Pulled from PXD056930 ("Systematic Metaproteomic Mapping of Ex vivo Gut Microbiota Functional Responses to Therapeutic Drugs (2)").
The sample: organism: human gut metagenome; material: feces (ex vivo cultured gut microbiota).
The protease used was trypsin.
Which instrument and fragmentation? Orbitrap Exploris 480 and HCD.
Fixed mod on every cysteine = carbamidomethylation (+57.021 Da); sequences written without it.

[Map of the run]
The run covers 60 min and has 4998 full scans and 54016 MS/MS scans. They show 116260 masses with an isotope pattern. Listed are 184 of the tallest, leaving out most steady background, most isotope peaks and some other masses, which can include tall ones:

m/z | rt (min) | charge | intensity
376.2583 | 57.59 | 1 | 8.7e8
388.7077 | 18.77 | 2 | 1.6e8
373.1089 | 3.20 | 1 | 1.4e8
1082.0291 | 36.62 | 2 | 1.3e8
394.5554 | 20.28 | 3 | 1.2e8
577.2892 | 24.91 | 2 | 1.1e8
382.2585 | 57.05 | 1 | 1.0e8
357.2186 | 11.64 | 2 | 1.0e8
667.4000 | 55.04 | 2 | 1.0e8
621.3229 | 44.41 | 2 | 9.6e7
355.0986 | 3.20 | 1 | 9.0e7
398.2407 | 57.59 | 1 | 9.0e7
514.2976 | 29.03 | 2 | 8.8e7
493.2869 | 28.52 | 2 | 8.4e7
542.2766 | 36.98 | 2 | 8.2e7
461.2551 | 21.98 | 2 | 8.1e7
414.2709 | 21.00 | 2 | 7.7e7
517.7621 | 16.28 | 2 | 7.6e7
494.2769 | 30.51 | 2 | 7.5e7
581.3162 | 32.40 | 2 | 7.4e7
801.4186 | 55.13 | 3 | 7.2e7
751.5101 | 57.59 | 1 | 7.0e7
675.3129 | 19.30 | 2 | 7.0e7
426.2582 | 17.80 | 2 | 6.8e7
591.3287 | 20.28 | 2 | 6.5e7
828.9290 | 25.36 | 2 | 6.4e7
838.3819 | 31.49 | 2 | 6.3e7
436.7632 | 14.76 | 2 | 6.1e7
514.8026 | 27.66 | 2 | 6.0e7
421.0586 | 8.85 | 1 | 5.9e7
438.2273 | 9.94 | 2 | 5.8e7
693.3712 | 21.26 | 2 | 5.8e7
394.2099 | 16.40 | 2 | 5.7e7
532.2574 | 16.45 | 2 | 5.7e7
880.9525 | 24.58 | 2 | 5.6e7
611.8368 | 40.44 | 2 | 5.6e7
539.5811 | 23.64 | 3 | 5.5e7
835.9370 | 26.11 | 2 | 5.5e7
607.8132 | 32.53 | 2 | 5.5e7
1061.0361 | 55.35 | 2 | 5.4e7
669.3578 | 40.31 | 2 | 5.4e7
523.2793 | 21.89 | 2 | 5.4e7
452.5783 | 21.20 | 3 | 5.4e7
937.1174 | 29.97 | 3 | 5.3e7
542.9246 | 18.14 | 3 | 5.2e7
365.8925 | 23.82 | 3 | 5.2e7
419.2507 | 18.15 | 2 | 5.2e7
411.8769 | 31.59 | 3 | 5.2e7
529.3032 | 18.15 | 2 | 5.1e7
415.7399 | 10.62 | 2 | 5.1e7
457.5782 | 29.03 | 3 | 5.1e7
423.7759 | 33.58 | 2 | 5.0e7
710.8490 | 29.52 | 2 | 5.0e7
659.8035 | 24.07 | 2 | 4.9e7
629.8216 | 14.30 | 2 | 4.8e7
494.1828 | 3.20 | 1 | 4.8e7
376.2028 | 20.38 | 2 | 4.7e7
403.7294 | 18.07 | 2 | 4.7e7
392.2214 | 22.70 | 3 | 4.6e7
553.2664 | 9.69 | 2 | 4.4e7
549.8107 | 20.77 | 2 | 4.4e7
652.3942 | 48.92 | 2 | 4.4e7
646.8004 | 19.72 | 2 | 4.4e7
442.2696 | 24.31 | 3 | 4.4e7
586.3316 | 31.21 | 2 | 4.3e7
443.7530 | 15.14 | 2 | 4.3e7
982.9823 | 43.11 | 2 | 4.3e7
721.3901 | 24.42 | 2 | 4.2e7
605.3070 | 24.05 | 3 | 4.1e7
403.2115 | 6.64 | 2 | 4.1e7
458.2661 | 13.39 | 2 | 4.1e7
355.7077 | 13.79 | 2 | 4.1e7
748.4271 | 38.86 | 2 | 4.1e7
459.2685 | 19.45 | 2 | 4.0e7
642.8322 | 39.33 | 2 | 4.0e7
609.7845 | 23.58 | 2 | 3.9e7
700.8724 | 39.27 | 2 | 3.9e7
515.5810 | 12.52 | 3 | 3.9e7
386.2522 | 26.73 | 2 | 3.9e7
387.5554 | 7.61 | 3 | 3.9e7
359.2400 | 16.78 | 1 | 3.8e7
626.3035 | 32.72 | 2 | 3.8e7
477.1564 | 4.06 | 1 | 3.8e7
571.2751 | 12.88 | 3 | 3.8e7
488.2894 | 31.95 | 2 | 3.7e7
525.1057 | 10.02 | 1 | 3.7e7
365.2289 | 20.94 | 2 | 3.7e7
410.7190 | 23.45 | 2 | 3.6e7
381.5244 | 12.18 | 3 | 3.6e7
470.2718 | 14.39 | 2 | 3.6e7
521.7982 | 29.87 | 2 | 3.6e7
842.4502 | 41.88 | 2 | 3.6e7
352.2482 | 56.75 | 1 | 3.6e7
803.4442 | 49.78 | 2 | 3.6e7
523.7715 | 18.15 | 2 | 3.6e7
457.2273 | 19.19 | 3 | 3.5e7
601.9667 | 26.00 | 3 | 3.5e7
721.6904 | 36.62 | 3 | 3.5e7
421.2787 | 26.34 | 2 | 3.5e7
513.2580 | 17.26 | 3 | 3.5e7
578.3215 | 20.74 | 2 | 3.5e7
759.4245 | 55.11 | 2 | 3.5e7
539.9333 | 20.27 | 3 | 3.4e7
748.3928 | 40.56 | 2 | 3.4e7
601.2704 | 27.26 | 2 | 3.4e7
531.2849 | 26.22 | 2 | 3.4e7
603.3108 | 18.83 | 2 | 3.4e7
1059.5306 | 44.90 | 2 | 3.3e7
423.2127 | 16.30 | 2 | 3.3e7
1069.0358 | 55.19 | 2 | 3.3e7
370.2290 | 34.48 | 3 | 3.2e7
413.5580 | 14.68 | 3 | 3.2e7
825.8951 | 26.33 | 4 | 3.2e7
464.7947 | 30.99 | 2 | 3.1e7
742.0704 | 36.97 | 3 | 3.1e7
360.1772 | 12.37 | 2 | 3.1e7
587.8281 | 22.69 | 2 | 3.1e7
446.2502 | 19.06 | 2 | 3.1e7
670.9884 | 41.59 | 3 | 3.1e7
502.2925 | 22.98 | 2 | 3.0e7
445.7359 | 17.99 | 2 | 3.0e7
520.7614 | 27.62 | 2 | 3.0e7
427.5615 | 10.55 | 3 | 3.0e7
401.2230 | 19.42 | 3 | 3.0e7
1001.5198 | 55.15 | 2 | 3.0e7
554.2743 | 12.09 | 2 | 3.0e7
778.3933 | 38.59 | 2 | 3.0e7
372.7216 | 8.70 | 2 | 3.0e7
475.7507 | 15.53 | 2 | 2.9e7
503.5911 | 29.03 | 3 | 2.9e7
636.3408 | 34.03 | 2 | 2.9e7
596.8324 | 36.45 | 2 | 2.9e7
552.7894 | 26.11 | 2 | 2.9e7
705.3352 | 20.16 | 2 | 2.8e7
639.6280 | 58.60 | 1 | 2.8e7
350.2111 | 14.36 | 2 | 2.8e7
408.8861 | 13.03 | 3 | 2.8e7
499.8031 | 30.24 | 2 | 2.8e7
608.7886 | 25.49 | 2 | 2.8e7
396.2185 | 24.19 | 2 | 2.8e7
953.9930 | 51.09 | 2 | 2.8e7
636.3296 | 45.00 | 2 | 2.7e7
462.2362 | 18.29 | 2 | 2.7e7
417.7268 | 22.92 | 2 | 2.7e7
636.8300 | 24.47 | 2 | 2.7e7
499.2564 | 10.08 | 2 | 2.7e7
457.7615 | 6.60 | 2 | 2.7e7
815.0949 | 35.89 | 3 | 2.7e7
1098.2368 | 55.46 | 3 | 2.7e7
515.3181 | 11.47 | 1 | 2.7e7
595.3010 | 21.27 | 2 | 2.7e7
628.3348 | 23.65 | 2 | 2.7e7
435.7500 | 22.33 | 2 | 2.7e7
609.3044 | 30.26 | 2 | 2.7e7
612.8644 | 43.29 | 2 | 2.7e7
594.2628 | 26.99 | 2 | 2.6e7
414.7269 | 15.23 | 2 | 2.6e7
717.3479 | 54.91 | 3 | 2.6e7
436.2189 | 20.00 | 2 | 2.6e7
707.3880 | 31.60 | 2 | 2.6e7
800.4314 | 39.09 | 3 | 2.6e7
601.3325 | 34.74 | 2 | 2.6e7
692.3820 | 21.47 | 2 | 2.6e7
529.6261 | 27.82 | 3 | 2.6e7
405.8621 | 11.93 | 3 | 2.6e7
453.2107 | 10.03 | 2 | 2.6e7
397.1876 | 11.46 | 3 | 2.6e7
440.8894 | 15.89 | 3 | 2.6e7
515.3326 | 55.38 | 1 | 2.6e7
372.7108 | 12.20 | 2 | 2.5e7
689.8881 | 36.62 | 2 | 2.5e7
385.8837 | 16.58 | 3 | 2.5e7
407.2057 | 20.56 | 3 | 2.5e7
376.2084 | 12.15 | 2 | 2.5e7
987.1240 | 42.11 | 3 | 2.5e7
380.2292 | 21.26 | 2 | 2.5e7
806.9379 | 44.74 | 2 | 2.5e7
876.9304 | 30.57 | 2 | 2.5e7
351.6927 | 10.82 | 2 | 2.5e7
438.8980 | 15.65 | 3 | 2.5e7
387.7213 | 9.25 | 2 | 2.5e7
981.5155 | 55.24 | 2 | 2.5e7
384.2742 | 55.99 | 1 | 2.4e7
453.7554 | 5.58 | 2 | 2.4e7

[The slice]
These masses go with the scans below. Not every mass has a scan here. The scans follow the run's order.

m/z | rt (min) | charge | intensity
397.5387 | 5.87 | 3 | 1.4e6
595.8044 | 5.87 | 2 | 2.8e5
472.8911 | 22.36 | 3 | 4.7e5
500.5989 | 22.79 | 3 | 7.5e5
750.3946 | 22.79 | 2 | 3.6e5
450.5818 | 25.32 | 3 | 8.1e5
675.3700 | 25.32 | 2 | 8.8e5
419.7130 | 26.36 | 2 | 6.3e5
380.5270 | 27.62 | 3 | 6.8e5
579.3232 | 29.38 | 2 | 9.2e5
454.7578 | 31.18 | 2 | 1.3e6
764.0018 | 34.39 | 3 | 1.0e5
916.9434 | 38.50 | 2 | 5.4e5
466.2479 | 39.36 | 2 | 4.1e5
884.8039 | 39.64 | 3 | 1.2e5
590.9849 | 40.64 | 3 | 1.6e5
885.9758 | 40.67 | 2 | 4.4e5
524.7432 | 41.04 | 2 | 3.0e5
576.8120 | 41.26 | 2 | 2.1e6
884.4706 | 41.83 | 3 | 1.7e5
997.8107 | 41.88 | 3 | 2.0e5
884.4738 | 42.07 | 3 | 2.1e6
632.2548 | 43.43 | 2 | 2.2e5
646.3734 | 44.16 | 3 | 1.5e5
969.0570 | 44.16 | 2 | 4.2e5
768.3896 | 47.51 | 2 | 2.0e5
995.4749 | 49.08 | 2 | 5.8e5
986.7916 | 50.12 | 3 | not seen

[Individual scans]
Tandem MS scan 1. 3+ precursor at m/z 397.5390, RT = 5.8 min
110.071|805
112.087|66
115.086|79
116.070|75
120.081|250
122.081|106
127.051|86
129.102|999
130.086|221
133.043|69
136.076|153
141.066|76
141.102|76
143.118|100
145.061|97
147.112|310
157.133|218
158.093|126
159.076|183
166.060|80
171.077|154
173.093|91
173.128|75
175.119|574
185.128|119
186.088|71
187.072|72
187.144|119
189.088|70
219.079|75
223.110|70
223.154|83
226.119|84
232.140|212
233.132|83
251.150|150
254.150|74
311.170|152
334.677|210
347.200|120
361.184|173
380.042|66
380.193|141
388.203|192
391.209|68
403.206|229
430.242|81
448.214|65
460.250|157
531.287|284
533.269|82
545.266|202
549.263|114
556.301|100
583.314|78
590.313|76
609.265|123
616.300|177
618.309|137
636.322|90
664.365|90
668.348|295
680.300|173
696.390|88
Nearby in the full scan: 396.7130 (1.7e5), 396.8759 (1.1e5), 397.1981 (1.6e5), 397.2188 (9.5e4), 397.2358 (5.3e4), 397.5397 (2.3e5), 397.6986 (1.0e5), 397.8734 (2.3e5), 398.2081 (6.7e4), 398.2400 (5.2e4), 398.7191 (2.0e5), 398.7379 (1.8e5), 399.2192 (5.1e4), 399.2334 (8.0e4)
Peak assignments:
- y1, 175.119
- y2, 232.140
- y3, 361.184
- y4, 460.250
- y5, 531.287
- y6, 668.348
- y6²⁺, 334.677
- y7²⁺, 403.206
- y1-NH3, 158.093
- H immonium, 110.071
- R-NH3 immonium, 112.087
Possible sequences:
1. NGTIHHAVEGR | high, 99%

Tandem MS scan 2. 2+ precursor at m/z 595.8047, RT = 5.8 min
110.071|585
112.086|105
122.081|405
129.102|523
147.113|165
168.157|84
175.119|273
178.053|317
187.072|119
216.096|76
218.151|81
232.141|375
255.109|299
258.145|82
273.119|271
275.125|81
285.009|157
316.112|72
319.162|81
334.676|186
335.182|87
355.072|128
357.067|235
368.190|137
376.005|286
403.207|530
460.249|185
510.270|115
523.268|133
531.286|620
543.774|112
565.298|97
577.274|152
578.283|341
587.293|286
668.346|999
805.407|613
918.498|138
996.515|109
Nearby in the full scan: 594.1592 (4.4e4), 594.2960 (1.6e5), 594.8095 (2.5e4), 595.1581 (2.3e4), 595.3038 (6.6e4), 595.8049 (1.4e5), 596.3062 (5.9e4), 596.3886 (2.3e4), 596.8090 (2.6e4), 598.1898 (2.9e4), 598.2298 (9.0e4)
The same neutral mass as scan 1, in a different charge state and at about the same time. Recurring here: scan 1's y1, y2, y4, y5, y6, y6²⁺ and y7²⁺.
Peak assignments:
- y1, 175.119
- y2, 232.141
- y4, 460.249
- y5, 531.286
- y6, 668.346
- y6²⁺, 334.676
- y7, 805.407
- y7²⁺, 403.207
- y8, 918.498
- y9²⁺, 510.270
- b3, 273.119
- b5, 523.268
- b3-H2O, 255.109
- b4-H2O, 368.190
- precursor-NH3²⁺, 587.293
- int(EG), 187.072
- int(HH), 275.125
- H immonium, 110.071
- R-NH3 immonium, 112.086
Possible sequences:
1. NGTIHHAVEGR | high, 99%

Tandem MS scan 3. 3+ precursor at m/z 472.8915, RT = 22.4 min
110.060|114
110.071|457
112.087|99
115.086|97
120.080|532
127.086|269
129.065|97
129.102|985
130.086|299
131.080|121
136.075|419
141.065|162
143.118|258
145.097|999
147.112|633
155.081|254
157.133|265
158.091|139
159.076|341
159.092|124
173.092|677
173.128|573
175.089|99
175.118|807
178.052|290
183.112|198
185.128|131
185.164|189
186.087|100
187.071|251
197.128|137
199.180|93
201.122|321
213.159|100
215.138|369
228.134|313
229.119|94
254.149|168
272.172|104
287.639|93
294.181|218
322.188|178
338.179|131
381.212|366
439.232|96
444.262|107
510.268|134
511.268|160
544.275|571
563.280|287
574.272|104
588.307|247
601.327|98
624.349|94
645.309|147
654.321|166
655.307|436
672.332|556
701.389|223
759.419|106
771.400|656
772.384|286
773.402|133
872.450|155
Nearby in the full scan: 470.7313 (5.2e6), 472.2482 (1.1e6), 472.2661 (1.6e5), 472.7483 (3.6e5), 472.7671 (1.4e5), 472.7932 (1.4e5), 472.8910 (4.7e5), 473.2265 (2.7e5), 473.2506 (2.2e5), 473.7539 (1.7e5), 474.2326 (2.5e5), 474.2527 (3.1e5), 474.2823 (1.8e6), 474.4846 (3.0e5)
Peak assignments:
- y1, 147.112
- y5, 563.280
- b2, 159.076
- y1-H2O, 129.102
- y1-NH3, 130.086
- b2-H2O, 141.065
- a2, 131.080
- H immonium, 110.071
- F immonium, 120.080
Possible sequences:
1. TGQAMLDHPGFDK | fairly high, 90%

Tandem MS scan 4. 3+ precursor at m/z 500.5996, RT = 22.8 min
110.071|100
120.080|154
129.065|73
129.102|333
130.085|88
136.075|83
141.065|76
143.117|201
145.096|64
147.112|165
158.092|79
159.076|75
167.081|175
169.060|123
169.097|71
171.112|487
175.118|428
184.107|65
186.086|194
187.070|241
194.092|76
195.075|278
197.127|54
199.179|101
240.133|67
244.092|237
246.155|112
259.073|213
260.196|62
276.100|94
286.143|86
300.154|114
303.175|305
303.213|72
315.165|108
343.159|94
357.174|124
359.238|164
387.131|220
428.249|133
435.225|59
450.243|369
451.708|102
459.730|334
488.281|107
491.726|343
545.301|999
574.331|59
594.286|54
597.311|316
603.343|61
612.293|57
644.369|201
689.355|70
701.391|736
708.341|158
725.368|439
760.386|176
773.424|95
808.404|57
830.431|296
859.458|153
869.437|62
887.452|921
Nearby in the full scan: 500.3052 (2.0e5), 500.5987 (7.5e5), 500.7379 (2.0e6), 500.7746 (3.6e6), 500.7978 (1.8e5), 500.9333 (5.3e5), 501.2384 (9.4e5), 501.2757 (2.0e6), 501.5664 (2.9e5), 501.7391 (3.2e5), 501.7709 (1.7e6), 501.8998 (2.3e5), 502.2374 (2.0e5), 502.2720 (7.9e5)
Peak assignments:
- y1, 175.118
- y2, 303.213
- y5, 574.331
- y6, 689.355
- y7, 760.386
- y8, 859.458
- b2, 186.086
- b2-NH3, 169.060
- a2, 158.092
Possible sequences:
1. GQLGDAVVADGVDKR | fairly high, 90%
Likely also present: LGEGVGELAR, 2+, precursor 500.77. Ions: b2 171.112, y2 246.155, b3 300.154, b4 357.174, y3 359.238, y4 488.281, y5 545.301, y6 644.369, y7 701.391, y8 830.431, y9 887.452

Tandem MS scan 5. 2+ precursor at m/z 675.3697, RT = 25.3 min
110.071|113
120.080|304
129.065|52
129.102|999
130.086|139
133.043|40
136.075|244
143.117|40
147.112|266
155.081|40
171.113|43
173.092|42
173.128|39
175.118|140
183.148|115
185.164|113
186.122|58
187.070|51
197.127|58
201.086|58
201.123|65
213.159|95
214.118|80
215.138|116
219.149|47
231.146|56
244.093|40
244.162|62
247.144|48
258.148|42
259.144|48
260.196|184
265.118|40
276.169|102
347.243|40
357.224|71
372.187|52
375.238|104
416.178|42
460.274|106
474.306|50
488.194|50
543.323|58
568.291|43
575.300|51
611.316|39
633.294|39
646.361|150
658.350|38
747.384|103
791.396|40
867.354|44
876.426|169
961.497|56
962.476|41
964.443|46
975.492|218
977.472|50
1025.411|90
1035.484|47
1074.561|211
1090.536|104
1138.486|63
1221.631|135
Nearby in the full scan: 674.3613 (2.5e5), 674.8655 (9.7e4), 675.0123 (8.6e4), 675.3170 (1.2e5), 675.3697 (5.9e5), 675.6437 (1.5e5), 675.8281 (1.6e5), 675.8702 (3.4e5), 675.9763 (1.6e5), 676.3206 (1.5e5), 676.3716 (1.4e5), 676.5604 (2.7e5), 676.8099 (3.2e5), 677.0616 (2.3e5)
Peak assignments:
- y1, 147.112
- y2, 260.196
- y4, 460.274
- y5, 575.300
- y7, 747.384
- y8, 876.426
- y9, 975.492
- y10, 1074.561
- y11, 1221.631
- y11²⁺, 611.316
- b2, 276.169
- b3, 375.238
- b4, 474.306
- b9, 961.497
- b10, 1090.536
- y1-H2O, 129.102
- y1-NH3, 130.086
- b2-NH3, 259.144
- b3-H2O, 357.224
- a3, 347.243
- F immonium, 120.080
Possible sequences:
1. KFVVETADAEIK | high, 99%

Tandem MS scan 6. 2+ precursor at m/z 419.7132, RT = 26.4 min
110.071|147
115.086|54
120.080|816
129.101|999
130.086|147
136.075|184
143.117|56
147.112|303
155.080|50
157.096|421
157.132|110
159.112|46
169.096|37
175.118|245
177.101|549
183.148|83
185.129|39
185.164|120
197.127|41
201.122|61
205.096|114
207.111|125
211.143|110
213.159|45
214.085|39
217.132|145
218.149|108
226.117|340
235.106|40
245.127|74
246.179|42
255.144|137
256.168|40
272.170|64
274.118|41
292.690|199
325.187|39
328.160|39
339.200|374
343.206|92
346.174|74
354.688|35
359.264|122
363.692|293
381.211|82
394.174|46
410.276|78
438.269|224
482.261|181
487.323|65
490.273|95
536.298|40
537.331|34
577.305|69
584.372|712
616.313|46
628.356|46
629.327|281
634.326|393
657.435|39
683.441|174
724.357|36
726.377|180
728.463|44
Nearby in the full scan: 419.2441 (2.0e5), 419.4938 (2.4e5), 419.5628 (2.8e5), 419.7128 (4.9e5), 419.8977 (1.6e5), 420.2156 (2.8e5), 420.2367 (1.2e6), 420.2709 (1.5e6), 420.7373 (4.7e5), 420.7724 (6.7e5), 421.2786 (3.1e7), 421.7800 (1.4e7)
Peak assignments:
- y1, 175.118
- y2, 272.170
- y3, 343.206
- y4, 490.273
- y5, 577.305
- y6, 634.326
- b2, 205.096
- y2-NH3, 255.144
- y6-H2O, 616.313
- a2, 177.101
- F immonium, 120.080
Possible sequences:
1. GFGSFAPR | high, 99%
Likely also present: GVVPQLVK, 2+, precursor 420.27. Ions: y1 147.112, b2 157.096, y2 246.179, y3 359.264, y4 487.323, y5 584.372, y6 683.441

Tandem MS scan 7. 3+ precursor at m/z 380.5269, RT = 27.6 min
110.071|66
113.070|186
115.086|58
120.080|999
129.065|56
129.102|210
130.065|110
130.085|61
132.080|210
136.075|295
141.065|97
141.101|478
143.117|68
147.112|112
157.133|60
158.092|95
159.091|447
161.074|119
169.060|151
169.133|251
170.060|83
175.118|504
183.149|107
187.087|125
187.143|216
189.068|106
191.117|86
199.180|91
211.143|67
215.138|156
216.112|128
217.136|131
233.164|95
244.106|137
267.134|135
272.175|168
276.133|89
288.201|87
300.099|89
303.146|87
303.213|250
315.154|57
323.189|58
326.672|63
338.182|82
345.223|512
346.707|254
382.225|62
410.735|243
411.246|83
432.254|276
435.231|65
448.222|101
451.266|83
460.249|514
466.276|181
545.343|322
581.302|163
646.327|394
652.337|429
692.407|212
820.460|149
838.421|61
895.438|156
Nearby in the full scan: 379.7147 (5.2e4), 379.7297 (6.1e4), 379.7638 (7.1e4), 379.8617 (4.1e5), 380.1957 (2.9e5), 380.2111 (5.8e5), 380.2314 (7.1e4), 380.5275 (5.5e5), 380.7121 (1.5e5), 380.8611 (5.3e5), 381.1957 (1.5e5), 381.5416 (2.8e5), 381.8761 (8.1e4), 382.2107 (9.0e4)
Peak assignments:
- y1, 175.118
- y2, 338.182
- y3, 451.266
- y5, 652.337
- y5²⁺, 326.672
- y6, 838.421
- b2, 189.068
- y1-NH3, 158.092
- a2, 161.074
- Y immonium, 136.075
- W immonium, 159.091
Possible sequences:
1. GMIWSNIYR | high, 99%

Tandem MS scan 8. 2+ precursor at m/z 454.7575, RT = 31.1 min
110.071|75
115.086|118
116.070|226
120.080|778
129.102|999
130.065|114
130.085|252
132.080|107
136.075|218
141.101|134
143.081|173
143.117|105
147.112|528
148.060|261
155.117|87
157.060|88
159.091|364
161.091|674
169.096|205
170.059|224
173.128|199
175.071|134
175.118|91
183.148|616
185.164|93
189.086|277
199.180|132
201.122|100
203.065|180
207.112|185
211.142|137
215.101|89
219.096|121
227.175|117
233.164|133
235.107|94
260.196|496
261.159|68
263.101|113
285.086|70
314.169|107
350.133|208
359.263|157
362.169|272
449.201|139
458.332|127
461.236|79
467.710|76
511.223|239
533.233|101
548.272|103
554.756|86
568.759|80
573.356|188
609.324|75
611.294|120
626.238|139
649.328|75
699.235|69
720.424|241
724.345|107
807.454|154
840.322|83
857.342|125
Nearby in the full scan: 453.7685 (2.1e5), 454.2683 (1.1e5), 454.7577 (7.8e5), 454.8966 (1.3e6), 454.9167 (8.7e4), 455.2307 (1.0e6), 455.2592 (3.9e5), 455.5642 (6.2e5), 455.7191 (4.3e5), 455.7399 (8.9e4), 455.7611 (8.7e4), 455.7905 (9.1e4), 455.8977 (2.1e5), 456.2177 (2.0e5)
Peak assignments:
- y1, 147.112
- y2, 260.196
- y3, 359.263
- y4, 458.332
- y5, 573.356
- y6, 720.424
- y7, 807.454
- b2, 189.086
- y1-H2O, 129.102
- y1-NH3, 130.085
- a2, 161.091
- int(DVV), 314.169
- int(SFD), 350.133
- int(FDV), 362.169
- int(SFDV), 449.201
- int(FDVV), 461.236
- F immonium, 120.080
Possible sequences:
1. TSFDVVLK | high, 99%

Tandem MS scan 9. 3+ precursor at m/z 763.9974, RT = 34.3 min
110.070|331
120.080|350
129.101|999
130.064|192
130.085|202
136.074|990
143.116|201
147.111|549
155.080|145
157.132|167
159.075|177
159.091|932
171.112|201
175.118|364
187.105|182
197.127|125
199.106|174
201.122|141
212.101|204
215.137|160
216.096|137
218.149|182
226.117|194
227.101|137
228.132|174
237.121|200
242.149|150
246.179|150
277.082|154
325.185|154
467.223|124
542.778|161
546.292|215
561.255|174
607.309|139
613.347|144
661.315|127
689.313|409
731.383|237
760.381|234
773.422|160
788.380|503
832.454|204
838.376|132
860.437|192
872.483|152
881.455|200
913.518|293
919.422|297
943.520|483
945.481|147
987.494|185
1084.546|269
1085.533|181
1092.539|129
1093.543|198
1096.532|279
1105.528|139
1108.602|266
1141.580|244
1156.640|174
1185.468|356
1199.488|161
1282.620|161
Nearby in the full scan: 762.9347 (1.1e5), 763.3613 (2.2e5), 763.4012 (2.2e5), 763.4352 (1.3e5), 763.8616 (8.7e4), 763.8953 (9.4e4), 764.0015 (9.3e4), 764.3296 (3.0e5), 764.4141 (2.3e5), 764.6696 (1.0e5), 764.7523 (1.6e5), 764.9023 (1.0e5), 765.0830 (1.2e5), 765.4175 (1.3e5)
Peak assignments:
- y1, 175.118
- y4, 561.255
- y5, 689.313
- y6, 788.380
- y7, 919.422
- b2, 171.112
- b9, 838.376
- b12, 1185.468
- a2, 143.116
- H immonium, 110.070
- W immonium, 159.091
Possible sequences:
1. IGETHDGGATMDWMVQEQER | fairly high, 90%

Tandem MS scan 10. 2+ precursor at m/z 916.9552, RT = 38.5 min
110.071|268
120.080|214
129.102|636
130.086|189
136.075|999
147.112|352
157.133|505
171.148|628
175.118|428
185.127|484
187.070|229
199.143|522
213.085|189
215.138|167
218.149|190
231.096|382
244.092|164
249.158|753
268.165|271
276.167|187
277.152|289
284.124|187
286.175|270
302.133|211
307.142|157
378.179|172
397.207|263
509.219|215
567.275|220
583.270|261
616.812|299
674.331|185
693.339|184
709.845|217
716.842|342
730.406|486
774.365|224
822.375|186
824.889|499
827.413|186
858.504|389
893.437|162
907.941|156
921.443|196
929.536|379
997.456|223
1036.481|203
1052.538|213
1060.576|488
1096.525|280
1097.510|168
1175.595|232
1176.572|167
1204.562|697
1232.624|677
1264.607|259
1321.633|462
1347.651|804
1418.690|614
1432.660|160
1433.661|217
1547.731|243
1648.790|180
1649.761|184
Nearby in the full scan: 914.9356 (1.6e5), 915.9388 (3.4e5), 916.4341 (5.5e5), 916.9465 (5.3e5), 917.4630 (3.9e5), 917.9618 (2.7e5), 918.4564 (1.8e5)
Peak assignments:
- y1, 175.118
- y6, 730.406
- y7, 858.504
- y8, 929.536
- y9, 1060.576
- y10, 1175.595
- y11, 1232.624
- y11²⁺, 616.812
- y12, 1347.651
- y12²⁺, 674.331
- y13, 1418.690
- y13²⁺, 709.845
- y14, 1547.731
- y14²⁺, 774.365
- y15, 1648.790
- y15²⁺, 824.889
- b2, 185.127
- b3, 286.175
- b3-H2O, 268.165
- b4-H2O, 397.207
- b6-H2O, 583.270
- a2, 157.133
- precursor-H2O²⁺, 907.941
- int(AD), 187.070
- int(TE-H2O), 213.085
- int(LT), 215.138
- int(TE), 231.096
- int(ADG), 244.092
- int(TEA-H2O), 284.124
- int(TEA), 302.133
Possible sequences:
1. ALTEADGDMAKAEEILR | high, 99%

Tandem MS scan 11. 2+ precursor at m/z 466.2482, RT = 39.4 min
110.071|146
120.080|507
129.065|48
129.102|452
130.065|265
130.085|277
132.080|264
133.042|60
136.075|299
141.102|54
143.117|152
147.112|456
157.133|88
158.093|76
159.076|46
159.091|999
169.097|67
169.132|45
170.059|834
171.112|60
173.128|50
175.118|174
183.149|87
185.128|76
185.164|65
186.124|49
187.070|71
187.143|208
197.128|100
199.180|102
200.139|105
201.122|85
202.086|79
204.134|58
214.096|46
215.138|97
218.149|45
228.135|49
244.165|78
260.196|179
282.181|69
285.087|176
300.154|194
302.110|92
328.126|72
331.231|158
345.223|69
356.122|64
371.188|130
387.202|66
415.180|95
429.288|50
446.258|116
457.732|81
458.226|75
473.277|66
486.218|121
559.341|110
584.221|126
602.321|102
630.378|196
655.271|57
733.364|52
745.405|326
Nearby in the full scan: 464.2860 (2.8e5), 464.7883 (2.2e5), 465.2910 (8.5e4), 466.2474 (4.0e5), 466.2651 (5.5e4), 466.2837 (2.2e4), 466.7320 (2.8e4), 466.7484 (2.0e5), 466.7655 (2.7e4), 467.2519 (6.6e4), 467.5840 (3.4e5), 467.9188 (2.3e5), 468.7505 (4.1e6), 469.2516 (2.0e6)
Peak assignments:
- y1, 147.112
- y2, 260.196
- y3, 331.231
- y4, 446.258
- y5, 559.341
- y6, 630.378
- y7, 745.405
- b2, 302.110
- y1-H2O, 129.102
- y1-NH3, 130.085
- precursor-NH3²⁺, 457.732
- int(DAL), 300.154
- int(ALDA), 371.188
- int(DALD), 415.180
- W immonium, 159.091
Possible sequences:
1. WDALDALK | high, 99%

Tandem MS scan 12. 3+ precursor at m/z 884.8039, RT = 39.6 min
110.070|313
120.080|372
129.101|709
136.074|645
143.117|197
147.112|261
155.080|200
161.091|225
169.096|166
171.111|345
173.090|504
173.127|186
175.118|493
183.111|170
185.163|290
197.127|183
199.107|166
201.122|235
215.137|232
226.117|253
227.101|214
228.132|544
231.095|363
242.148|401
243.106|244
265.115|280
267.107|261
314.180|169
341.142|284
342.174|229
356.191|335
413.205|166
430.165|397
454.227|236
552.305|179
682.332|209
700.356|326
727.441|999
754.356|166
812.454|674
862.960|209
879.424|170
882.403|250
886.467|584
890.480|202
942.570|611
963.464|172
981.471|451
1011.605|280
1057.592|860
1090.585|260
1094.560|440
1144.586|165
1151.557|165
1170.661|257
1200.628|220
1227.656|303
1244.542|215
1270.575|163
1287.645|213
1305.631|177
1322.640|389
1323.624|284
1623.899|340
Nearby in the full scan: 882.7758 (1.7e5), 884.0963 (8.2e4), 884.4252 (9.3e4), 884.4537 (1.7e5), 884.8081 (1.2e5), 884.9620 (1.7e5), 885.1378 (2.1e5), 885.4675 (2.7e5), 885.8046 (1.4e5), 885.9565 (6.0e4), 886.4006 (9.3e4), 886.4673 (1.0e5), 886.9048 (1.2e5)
Peak assignments:
- y1, 175.118
- y7, 727.441
- y9, 942.570
- y10, 1057.592
- y15, 1623.899
- y15²⁺, 812.454
- b2, 228.132
- b3, 356.191
- b18²⁺, 963.464
- int(PQD), 341.142
- int(PQDL), 454.227
- int(PQDLIN(deam)), 682.332
Possible sequences:
1. LNQAESDGLTPQDLIN(deam)SKPISAAIR | fairly high, 90%

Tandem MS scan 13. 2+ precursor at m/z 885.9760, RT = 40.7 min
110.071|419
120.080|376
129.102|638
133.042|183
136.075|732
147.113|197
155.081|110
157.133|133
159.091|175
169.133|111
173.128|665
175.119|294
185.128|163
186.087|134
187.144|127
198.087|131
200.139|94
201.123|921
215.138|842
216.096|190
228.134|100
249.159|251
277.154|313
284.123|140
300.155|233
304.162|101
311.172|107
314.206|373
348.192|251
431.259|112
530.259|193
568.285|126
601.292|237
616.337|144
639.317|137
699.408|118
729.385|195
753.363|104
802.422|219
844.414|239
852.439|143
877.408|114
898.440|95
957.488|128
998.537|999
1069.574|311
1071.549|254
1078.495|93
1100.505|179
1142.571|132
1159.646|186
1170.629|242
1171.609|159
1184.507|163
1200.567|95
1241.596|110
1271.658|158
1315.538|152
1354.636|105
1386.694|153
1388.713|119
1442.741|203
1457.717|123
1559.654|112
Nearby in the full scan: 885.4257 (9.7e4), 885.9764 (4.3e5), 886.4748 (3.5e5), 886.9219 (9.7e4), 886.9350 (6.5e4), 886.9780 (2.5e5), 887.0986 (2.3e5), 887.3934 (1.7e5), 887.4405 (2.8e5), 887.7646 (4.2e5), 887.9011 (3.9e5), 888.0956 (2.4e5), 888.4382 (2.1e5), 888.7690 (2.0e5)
Peak assignments:
- y1, 147.113
- y4, 431.259
- y6, 616.337
- y7, 802.422
- y9, 998.537
- y10, 1069.574
- y11, 1170.629
- y12, 1271.658
- y13, 1386.694
- y14, 1457.717
- b2, 201.123
- b3, 314.206
- y1-H2O, 129.102
- b9-H2O, 852.439
- a2, 173.128
- int(LAD), 300.155
- int(PVWNA), 568.285
- W immonium, 159.091
Possible sequences:
1. SILADTTAPVWNAANVK | high, 99%

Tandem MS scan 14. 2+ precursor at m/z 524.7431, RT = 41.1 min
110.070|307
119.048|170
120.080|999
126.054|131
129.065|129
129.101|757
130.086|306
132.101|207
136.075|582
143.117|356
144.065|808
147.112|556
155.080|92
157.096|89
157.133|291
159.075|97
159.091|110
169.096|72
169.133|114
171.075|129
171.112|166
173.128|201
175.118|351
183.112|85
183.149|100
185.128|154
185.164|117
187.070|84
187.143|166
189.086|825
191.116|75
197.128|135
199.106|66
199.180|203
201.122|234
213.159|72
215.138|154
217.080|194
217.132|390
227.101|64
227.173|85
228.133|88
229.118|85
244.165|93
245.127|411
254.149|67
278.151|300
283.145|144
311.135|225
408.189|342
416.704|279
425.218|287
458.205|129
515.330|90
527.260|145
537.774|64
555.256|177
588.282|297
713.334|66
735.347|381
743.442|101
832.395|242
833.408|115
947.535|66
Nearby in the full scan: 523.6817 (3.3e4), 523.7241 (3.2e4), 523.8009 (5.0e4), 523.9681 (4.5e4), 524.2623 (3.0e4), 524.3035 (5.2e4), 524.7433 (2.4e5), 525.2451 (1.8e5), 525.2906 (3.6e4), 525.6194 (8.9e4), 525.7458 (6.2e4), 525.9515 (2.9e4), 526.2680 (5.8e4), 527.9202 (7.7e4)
Peak assignments:
- y1, 147.112
- y2, 278.151
- y3, 425.218
- y4, 588.282
- y5, 735.347
- y6, 832.395
- y6²⁺, 416.704
- b2, 217.080
- y1-H2O, 129.101
- y1-NH3, 130.086
- y3-NH3, 408.189
- a2, 189.086
- int(FYF), 458.205
- int(PFYF), 555.256
- F immonium, 120.080
- Y immonium, 136.075
Possible sequences:
1. DTPFYFMK | high, 99%

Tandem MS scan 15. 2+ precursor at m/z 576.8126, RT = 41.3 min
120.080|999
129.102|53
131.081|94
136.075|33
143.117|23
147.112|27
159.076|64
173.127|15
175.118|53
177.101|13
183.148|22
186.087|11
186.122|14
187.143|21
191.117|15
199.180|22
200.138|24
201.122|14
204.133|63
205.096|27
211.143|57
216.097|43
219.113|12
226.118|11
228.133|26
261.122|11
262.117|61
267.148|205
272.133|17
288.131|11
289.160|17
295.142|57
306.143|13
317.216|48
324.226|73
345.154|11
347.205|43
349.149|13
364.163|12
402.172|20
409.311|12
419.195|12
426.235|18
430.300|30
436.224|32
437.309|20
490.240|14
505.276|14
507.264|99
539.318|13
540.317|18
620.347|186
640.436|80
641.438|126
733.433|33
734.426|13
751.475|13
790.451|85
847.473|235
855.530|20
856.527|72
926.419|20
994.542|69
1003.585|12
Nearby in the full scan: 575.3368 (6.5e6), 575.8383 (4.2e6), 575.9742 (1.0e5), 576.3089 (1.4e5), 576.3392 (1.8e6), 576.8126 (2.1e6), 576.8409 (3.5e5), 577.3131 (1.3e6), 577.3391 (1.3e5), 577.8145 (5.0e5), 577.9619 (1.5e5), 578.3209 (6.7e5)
Peak assignments:
- y1, 175.118
- y2, 289.160
- y3, 436.224
- y4, 507.264
- y5, 620.347
- y6, 733.433
- y7, 790.451
- y8, 847.473
- y9, 994.542
- b2, 159.076
- b3, 306.143
- y2-NH3, 272.133
- y4-NH3, 490.240
- b3-H2O, 288.131
- b4-H2O, 345.154
- b5-H2O, 402.172
- a2, 131.081
- int(FG-CO), 177.101
- int(AF-CO), 191.117
- int(FG), 205.096
- int(AF), 219.113
- int(GGI), 228.133
- int(FN), 262.117
- F immonium, 120.080
Possible sequences:
1. SAFGGIIAFNR | high, 99%
Likely also present: FFSQPLLLGK, 2+, precursor 575.34. Ions: y1 147.112, y2 204.133, b2 295.142, y3 317.216, y4 430.300, y6 640.436, y8 855.530

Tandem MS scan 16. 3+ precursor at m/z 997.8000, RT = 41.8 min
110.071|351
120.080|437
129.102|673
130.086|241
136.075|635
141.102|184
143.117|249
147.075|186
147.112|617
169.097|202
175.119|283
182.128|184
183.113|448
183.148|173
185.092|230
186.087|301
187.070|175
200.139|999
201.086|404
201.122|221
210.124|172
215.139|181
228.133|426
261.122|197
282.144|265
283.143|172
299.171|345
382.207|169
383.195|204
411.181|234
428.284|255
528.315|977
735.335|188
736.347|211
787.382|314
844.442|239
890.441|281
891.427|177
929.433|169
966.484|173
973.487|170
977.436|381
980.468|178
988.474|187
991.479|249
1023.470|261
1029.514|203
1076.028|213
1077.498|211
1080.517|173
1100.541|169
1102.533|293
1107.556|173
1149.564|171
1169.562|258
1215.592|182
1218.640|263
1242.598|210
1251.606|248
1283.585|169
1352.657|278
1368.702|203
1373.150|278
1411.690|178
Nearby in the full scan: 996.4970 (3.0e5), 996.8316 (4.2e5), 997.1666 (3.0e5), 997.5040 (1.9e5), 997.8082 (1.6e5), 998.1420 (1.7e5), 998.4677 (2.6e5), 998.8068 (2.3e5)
Peak assignments:
- y1, 147.112
- y5, 528.315
- y8, 844.442
- y9, 973.487
- y10, 1102.533
- b2, 228.133
- b3, 299.171
- y1-H2O, 129.102
- y1-NH3, 130.086
- b2-H2O, 210.124
- b3-NH3, 282.144
- b4-NH3, 411.181
- b9-H2O, 929.433
- a2, 200.139
- int(PGNI), 382.207
- H immonium, 110.071
- Y immonium, 136.075
Possible sequences:
1. QVAEYADGIGPDYHM(ox)LIEETSQPGNIK | fairly high, 90%

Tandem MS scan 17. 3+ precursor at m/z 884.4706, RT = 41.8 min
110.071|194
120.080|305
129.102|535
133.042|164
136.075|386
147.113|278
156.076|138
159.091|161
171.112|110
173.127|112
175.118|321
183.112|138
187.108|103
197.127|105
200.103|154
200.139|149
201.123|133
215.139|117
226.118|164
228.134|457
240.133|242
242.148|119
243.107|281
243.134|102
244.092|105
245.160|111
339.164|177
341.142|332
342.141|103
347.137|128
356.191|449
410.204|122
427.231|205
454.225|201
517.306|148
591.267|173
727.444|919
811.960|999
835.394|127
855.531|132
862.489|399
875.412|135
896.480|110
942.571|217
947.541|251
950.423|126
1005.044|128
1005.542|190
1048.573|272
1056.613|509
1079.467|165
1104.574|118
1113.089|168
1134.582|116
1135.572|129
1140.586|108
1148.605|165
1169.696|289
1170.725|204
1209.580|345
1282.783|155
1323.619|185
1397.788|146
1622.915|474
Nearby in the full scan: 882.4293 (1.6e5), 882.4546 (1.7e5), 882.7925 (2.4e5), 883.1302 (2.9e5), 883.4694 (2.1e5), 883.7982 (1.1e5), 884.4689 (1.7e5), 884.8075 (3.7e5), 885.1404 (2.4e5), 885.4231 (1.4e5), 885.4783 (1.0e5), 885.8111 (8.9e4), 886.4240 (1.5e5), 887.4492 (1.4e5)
Relative to scan 12, this peptide measures about 1.00 Da lighter. The peaks in common include scan 12's b2, b3, y1, y7 and y9. Shifted by that mass, divided by the ion's charge: scan 12's y10 to 1056.613, y15 to 1622.915, y15²⁺ to 811.960.
Peak assignments:
- y1, 175.118
- y5, 517.306
- y7, 727.444
- y8, 855.531
- y9, 942.571
- y10, 1056.613
- y11, 1169.696
- y12, 1282.783
- y15, 1622.915
- y15²⁺, 811.960
- y16²⁺, 862.489
- y18²⁺, 947.541
- y19²⁺, 1005.044
- y20²⁺, 1048.573
- y21²⁺, 1113.089
- y22²⁺, 1148.605
- b2, 228.134
- b3, 356.191
- b4, 427.231
- y21-NH3²⁺, 1104.574
- b3-NH3, 339.164
- b4-NH3, 410.204
- a2, 200.139
- int(GL), 171.112
- int(IS-CO), 173.127
- int(IS-H2O), 183.112
- int(LT-H2O), 197.127
- int(QA), 200.103
- int(IS), 201.123
- int(LT), 215.139
- int(PQ), 226.118
- int(NQ), 243.107
- int(QD), 244.092
- int(PQD), 341.142
- int(PQDL), 454.225
- y19²⁺ isotope, 1005.542
Possible sequences:
1. LNQAESDGLTPQDLINSKPISAAIR | high, 99%

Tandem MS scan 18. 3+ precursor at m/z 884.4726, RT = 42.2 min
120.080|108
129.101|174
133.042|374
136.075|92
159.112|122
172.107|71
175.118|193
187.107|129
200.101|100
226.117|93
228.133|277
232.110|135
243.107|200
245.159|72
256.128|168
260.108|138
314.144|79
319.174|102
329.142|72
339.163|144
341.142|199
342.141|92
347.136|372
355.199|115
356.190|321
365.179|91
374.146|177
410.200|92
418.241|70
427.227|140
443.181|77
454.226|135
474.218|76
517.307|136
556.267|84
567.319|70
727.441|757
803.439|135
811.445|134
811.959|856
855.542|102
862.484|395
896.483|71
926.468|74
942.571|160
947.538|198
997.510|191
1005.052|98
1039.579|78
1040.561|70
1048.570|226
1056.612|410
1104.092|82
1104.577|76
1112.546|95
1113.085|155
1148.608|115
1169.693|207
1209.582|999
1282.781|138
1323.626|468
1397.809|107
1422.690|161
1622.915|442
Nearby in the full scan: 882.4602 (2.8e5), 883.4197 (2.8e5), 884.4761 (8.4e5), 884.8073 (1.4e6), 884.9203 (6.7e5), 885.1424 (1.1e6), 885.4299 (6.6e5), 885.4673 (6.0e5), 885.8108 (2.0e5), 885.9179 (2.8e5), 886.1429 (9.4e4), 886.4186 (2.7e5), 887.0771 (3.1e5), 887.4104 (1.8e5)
Same precursor as scan 17 and at about the same time. Recurring here: scan 17's y15, y15²⁺, y16²⁺, y18²⁺, y19²⁺, y20²⁺, y21²⁺ and y22²⁺.
Peak assignments:
- y1, 175.118
- y5, 517.307
- y7, 727.441
- y8, 855.542
- y9, 942.571
- y10, 1056.612
- y11, 1169.693
- y12, 1282.781
- y13, 1397.809
- y15, 1622.915
- y15²⁺, 811.959
- y16²⁺, 862.484
- y18²⁺, 947.538
- y19²⁺, 1005.052
- y20²⁺, 1048.570
- y21²⁺, 1113.085
- y22²⁺, 1148.608
- b2, 228.133
- b3, 356.190
- b4, 427.227
- b5, 556.267
- y10-NH3, 1039.579
- y15-NH3²⁺, 803.439
- y21-H2O²⁺, 1104.092
- y21-NH3²⁺, 1104.577
- b3-NH3, 339.163
- b4-NH3, 410.200
- int(QA-CO), 172.107
- int(QA), 200.101
- int(PQ), 226.117
- int(NQ), 243.107
- int(NQA), 314.144
- int(QAE), 329.142
- int(PQD), 341.142
- int(PQDL), 454.226
Possible sequences:
1. LNQAESDGLTPQDLINSKPISAAIR | high, 99%
Likely also present: SVCVNPDADFFVVGSR, 2+, precursor 884.92. Ions: b2 187.107, b3 347.136, y4 418.241, y7 811.445, y8 926.468, y9 997.510, y11 1209.582, y12 1323.626, y13 1422.690

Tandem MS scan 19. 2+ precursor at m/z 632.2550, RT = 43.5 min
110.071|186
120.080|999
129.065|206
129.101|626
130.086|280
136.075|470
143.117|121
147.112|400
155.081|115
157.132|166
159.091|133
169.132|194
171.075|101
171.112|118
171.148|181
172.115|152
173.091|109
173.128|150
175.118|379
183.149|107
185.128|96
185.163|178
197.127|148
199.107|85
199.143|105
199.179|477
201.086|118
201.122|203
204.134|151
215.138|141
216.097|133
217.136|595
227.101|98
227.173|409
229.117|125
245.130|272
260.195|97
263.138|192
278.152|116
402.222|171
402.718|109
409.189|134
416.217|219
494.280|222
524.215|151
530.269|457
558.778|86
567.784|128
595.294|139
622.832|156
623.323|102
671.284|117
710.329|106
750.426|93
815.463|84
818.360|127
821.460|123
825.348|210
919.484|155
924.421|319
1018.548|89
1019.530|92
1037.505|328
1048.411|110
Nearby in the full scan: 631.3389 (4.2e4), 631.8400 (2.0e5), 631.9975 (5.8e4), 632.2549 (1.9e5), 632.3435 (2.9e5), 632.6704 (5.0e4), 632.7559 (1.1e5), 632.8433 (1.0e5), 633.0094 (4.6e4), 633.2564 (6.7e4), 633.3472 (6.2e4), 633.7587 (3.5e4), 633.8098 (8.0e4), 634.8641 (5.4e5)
Peak assignments:
- y1, 147.112
- y2, 278.152
- y3, 409.189
- y4, 524.215
- y5, 671.284
- y6, 818.360
- y8, 1048.411
- b2, 216.097
- y1-H2O, 129.101
- y1-NH3, 130.086
- F immonium, 120.080
Possible sequences:
1. TNDDFFDMMK | high, 99%

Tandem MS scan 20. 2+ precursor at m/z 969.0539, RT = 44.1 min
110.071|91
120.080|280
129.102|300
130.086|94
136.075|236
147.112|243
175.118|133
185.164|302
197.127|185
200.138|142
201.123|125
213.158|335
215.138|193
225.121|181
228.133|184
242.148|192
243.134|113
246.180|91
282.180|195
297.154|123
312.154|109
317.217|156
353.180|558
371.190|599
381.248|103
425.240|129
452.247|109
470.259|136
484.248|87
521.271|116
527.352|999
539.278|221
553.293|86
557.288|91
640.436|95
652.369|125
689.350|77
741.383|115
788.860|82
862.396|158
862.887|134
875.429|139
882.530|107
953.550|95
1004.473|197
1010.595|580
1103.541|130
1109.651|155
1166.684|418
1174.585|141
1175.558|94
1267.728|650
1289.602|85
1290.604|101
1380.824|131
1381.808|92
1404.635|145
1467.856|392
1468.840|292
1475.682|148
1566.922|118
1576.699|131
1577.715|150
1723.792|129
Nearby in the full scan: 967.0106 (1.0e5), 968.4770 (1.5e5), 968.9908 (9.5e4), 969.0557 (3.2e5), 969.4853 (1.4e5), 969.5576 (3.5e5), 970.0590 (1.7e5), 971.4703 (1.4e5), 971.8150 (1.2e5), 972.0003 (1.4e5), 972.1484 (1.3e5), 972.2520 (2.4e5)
Peak assignments:
- y1, 147.112
- y2, 246.180
- y3, 317.217
- y5, 527.352
- y6, 640.436
- y8, 882.530
- y10, 1010.595
- y12, 1166.684
- y13, 1267.728
- y14, 1380.824
- y15, 1467.856
- y16, 1566.922
- b2, 243.134
- b3, 371.190
- b4, 470.259
- b5, 557.288
- y1-H2O, 129.102
- y1-NH3, 130.086
- b2-H2O, 225.121
- b3-H2O, 353.180
- b4-H2O, 452.247
- b5-H2O, 539.278
- b6-H2O, 652.369
- a2, 215.138
- int(QV-CO), 200.138
- int(SI), 201.123
- int(QV), 228.133
- int(LQ), 242.148
- int(PIA), 282.180
- int(PIAV), 381.248
Possible sequences:
1. ELQVSITGVGANQLPIAVK | high, 99%

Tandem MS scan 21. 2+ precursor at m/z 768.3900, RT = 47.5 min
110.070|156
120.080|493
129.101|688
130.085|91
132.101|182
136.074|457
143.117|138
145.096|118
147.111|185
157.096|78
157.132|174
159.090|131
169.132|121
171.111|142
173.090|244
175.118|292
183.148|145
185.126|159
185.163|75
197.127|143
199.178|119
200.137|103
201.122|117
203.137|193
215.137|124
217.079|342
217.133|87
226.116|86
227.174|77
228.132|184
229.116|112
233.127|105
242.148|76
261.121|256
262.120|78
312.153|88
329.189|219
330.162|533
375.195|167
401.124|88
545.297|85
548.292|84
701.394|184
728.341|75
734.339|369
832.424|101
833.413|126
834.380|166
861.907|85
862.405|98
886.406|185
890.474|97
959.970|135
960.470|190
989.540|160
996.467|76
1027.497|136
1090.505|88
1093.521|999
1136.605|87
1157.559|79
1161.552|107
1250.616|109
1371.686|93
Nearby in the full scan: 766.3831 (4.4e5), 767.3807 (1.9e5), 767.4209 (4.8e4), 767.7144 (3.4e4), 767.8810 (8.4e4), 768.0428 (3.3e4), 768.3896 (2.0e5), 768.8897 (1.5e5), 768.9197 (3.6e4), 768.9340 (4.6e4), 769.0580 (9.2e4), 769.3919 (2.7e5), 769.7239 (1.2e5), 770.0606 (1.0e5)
Peak assignments:
- y1, 175.118
- y3, 375.195
- y6, 734.339
- y7, 833.413
- y8, 996.467
- y9, 1093.521
- b2, 217.079
- b3, 330.162
- b3-H2O, 312.153
- F immonium, 120.080
- Y immonium, 136.074
Possible sequences:
1. TDLLPYVPFDAER | high, 99%
Likely also present: MPSAVGYQPTLAEEMGVLQER, 3+, precursor 769.38. Ions: y4 545.297, y7 832.424, y9 1090.505, y10 1161.552

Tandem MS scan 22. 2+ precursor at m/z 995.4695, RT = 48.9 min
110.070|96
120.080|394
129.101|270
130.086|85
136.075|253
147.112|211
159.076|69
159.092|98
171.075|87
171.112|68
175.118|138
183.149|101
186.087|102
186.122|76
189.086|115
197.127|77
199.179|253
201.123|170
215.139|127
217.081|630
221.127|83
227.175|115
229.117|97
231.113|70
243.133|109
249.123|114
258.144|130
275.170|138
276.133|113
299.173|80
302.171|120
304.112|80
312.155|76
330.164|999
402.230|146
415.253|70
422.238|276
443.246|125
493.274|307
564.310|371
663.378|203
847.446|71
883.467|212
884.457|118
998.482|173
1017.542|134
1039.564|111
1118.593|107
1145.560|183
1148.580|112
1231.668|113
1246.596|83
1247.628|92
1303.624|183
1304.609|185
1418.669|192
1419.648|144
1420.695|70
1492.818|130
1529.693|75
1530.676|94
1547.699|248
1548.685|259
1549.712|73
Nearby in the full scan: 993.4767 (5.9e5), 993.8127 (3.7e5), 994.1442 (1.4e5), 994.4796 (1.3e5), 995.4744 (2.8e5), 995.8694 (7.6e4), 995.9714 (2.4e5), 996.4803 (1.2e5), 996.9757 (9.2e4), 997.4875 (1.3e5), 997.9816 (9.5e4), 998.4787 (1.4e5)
Peak assignments:
- y1, 147.112
- y2, 275.170
- y3, 422.238
- y4, 493.274
- y5, 564.310
- y6, 663.378
- y8, 883.467
- y9, 998.482
- y10, 1145.560
- y11, 1246.596
- y12, 1303.624
- y14, 1547.699
- b2, 217.081
- b3, 330.164
- b4, 443.246
- y1-H2O, 129.101
- y1-NH3, 130.086
- y2-NH3, 258.144
- y14-H2O, 1529.693
- y14-NH3, 1530.676
- b3-H2O, 312.155
- a2, 189.086
- a3, 302.171
- a4, 415.253
- int(GT), 159.076
- int(VA), 171.112
- int(LI-CO), 199.179
- int(DL-CO), 201.123
- int(IE-CO), 215.139
- int(TF-CO), 221.127
- int(LI), 227.175
- int(DL), 229.117
- int(TF-H2O), 231.113
- int(IE), 243.133
- int(TF), 249.123
- int(FQ), 276.133
- F immonium, 120.080
- Y immonium, 136.075
Possible sequences:
1. TDLIEDGTFDGYVAAFQK | fairly high, 90%

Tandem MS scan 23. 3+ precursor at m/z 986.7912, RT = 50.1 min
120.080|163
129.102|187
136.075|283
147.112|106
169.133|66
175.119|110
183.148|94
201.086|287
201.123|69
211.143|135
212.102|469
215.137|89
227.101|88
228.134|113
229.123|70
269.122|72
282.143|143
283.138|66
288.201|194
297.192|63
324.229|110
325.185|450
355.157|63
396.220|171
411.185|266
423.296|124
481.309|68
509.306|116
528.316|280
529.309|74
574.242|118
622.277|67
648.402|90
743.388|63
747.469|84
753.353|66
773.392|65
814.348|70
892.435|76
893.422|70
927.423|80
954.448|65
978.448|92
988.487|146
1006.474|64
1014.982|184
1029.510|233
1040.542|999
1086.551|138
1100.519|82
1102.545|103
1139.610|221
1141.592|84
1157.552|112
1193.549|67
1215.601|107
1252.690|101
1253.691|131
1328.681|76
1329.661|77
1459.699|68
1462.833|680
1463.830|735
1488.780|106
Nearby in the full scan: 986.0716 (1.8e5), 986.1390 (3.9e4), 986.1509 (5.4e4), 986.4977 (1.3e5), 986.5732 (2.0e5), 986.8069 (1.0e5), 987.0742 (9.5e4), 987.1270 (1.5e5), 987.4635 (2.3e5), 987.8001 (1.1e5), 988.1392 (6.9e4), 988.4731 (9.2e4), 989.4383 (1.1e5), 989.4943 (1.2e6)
Against scan 16, the neutral mass is about 33.03 Da lighter. Recurring here: scan 16's y1, y5 and y10.
Peak assignments:
- y1, 147.112
- y5, 528.316
- y7, 743.388
- y10, 1102.545
- y11, 1215.601
- y12, 1328.681
- y18²⁺, 1014.982
- y21²⁺, 1157.552
- b3, 282.143
- b4, 411.185
- b5, 574.242
- y1-H2O, 129.102
- y18-NH3²⁺, 1006.474
- Y immonium, 136.075
Possible sequences:
1. (pyro)-QVAEYADGIGPDYHMLIEETSQPGNIK | fairly high, 90%
Likely also present: IAPNLPLLVPGIGAQGGDIR, 2+, precursor 986.07. Ions: y1 175.119, y2 288.201, b4 396.220, b5 509.306, y11 1040.542, y12 1139.610, y13 1252.690, y15 1462.833

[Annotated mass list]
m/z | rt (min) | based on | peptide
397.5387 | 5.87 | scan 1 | NGTIHHAVEGR
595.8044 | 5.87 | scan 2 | NGTIHHAVEGR
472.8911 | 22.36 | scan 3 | TGQAMLDHPGFDK
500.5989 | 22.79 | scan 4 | GQLGDAVVADGVDKR
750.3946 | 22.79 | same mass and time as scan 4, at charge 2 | GQLGDAVVADGVDKR
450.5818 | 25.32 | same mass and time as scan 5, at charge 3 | KFVVETADAEIK
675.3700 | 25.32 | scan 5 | KFVVETADAEIK
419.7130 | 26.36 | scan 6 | GFGSFAPR
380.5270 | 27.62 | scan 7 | GMIWSNIYR
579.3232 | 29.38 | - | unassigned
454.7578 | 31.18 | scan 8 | TSFDVVLK
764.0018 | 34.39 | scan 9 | IGETHDGGATMDWMVQEQER
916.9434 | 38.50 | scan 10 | ALTEADGDMAKAEEILR
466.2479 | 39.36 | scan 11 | WDALDALK
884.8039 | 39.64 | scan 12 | LNQAESDGLTPQDLIN(deam)SKPISAAIR
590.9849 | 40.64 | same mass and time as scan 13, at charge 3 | SILADTTAPVWNAANVK
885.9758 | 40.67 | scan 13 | SILADTTAPVWNAANVK
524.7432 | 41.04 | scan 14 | DTPFYFMK
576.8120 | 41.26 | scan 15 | SAFGGIIAFNR
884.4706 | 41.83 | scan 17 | LNQAESDGLTPQDLINSKPISAAIR
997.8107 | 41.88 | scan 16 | QVAEYADGIGPDYHM(ox)LIEETSQPGNIK
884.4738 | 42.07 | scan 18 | LNQAESDGLTPQDLINSKPISAAIR
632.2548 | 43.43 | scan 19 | TNDDFFDMMK
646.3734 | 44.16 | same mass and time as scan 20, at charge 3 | ELQVSITGVGANQLPIAVK
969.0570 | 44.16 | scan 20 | ELQVSITGVGANQLPIAVK
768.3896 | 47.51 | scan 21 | TDLLPYVPFDAER
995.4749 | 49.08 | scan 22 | TDLIEDGTFDGYVAAFQK
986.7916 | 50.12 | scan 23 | (pyro)-QVAEYADGIGPDYHMLIEETSQPGNIK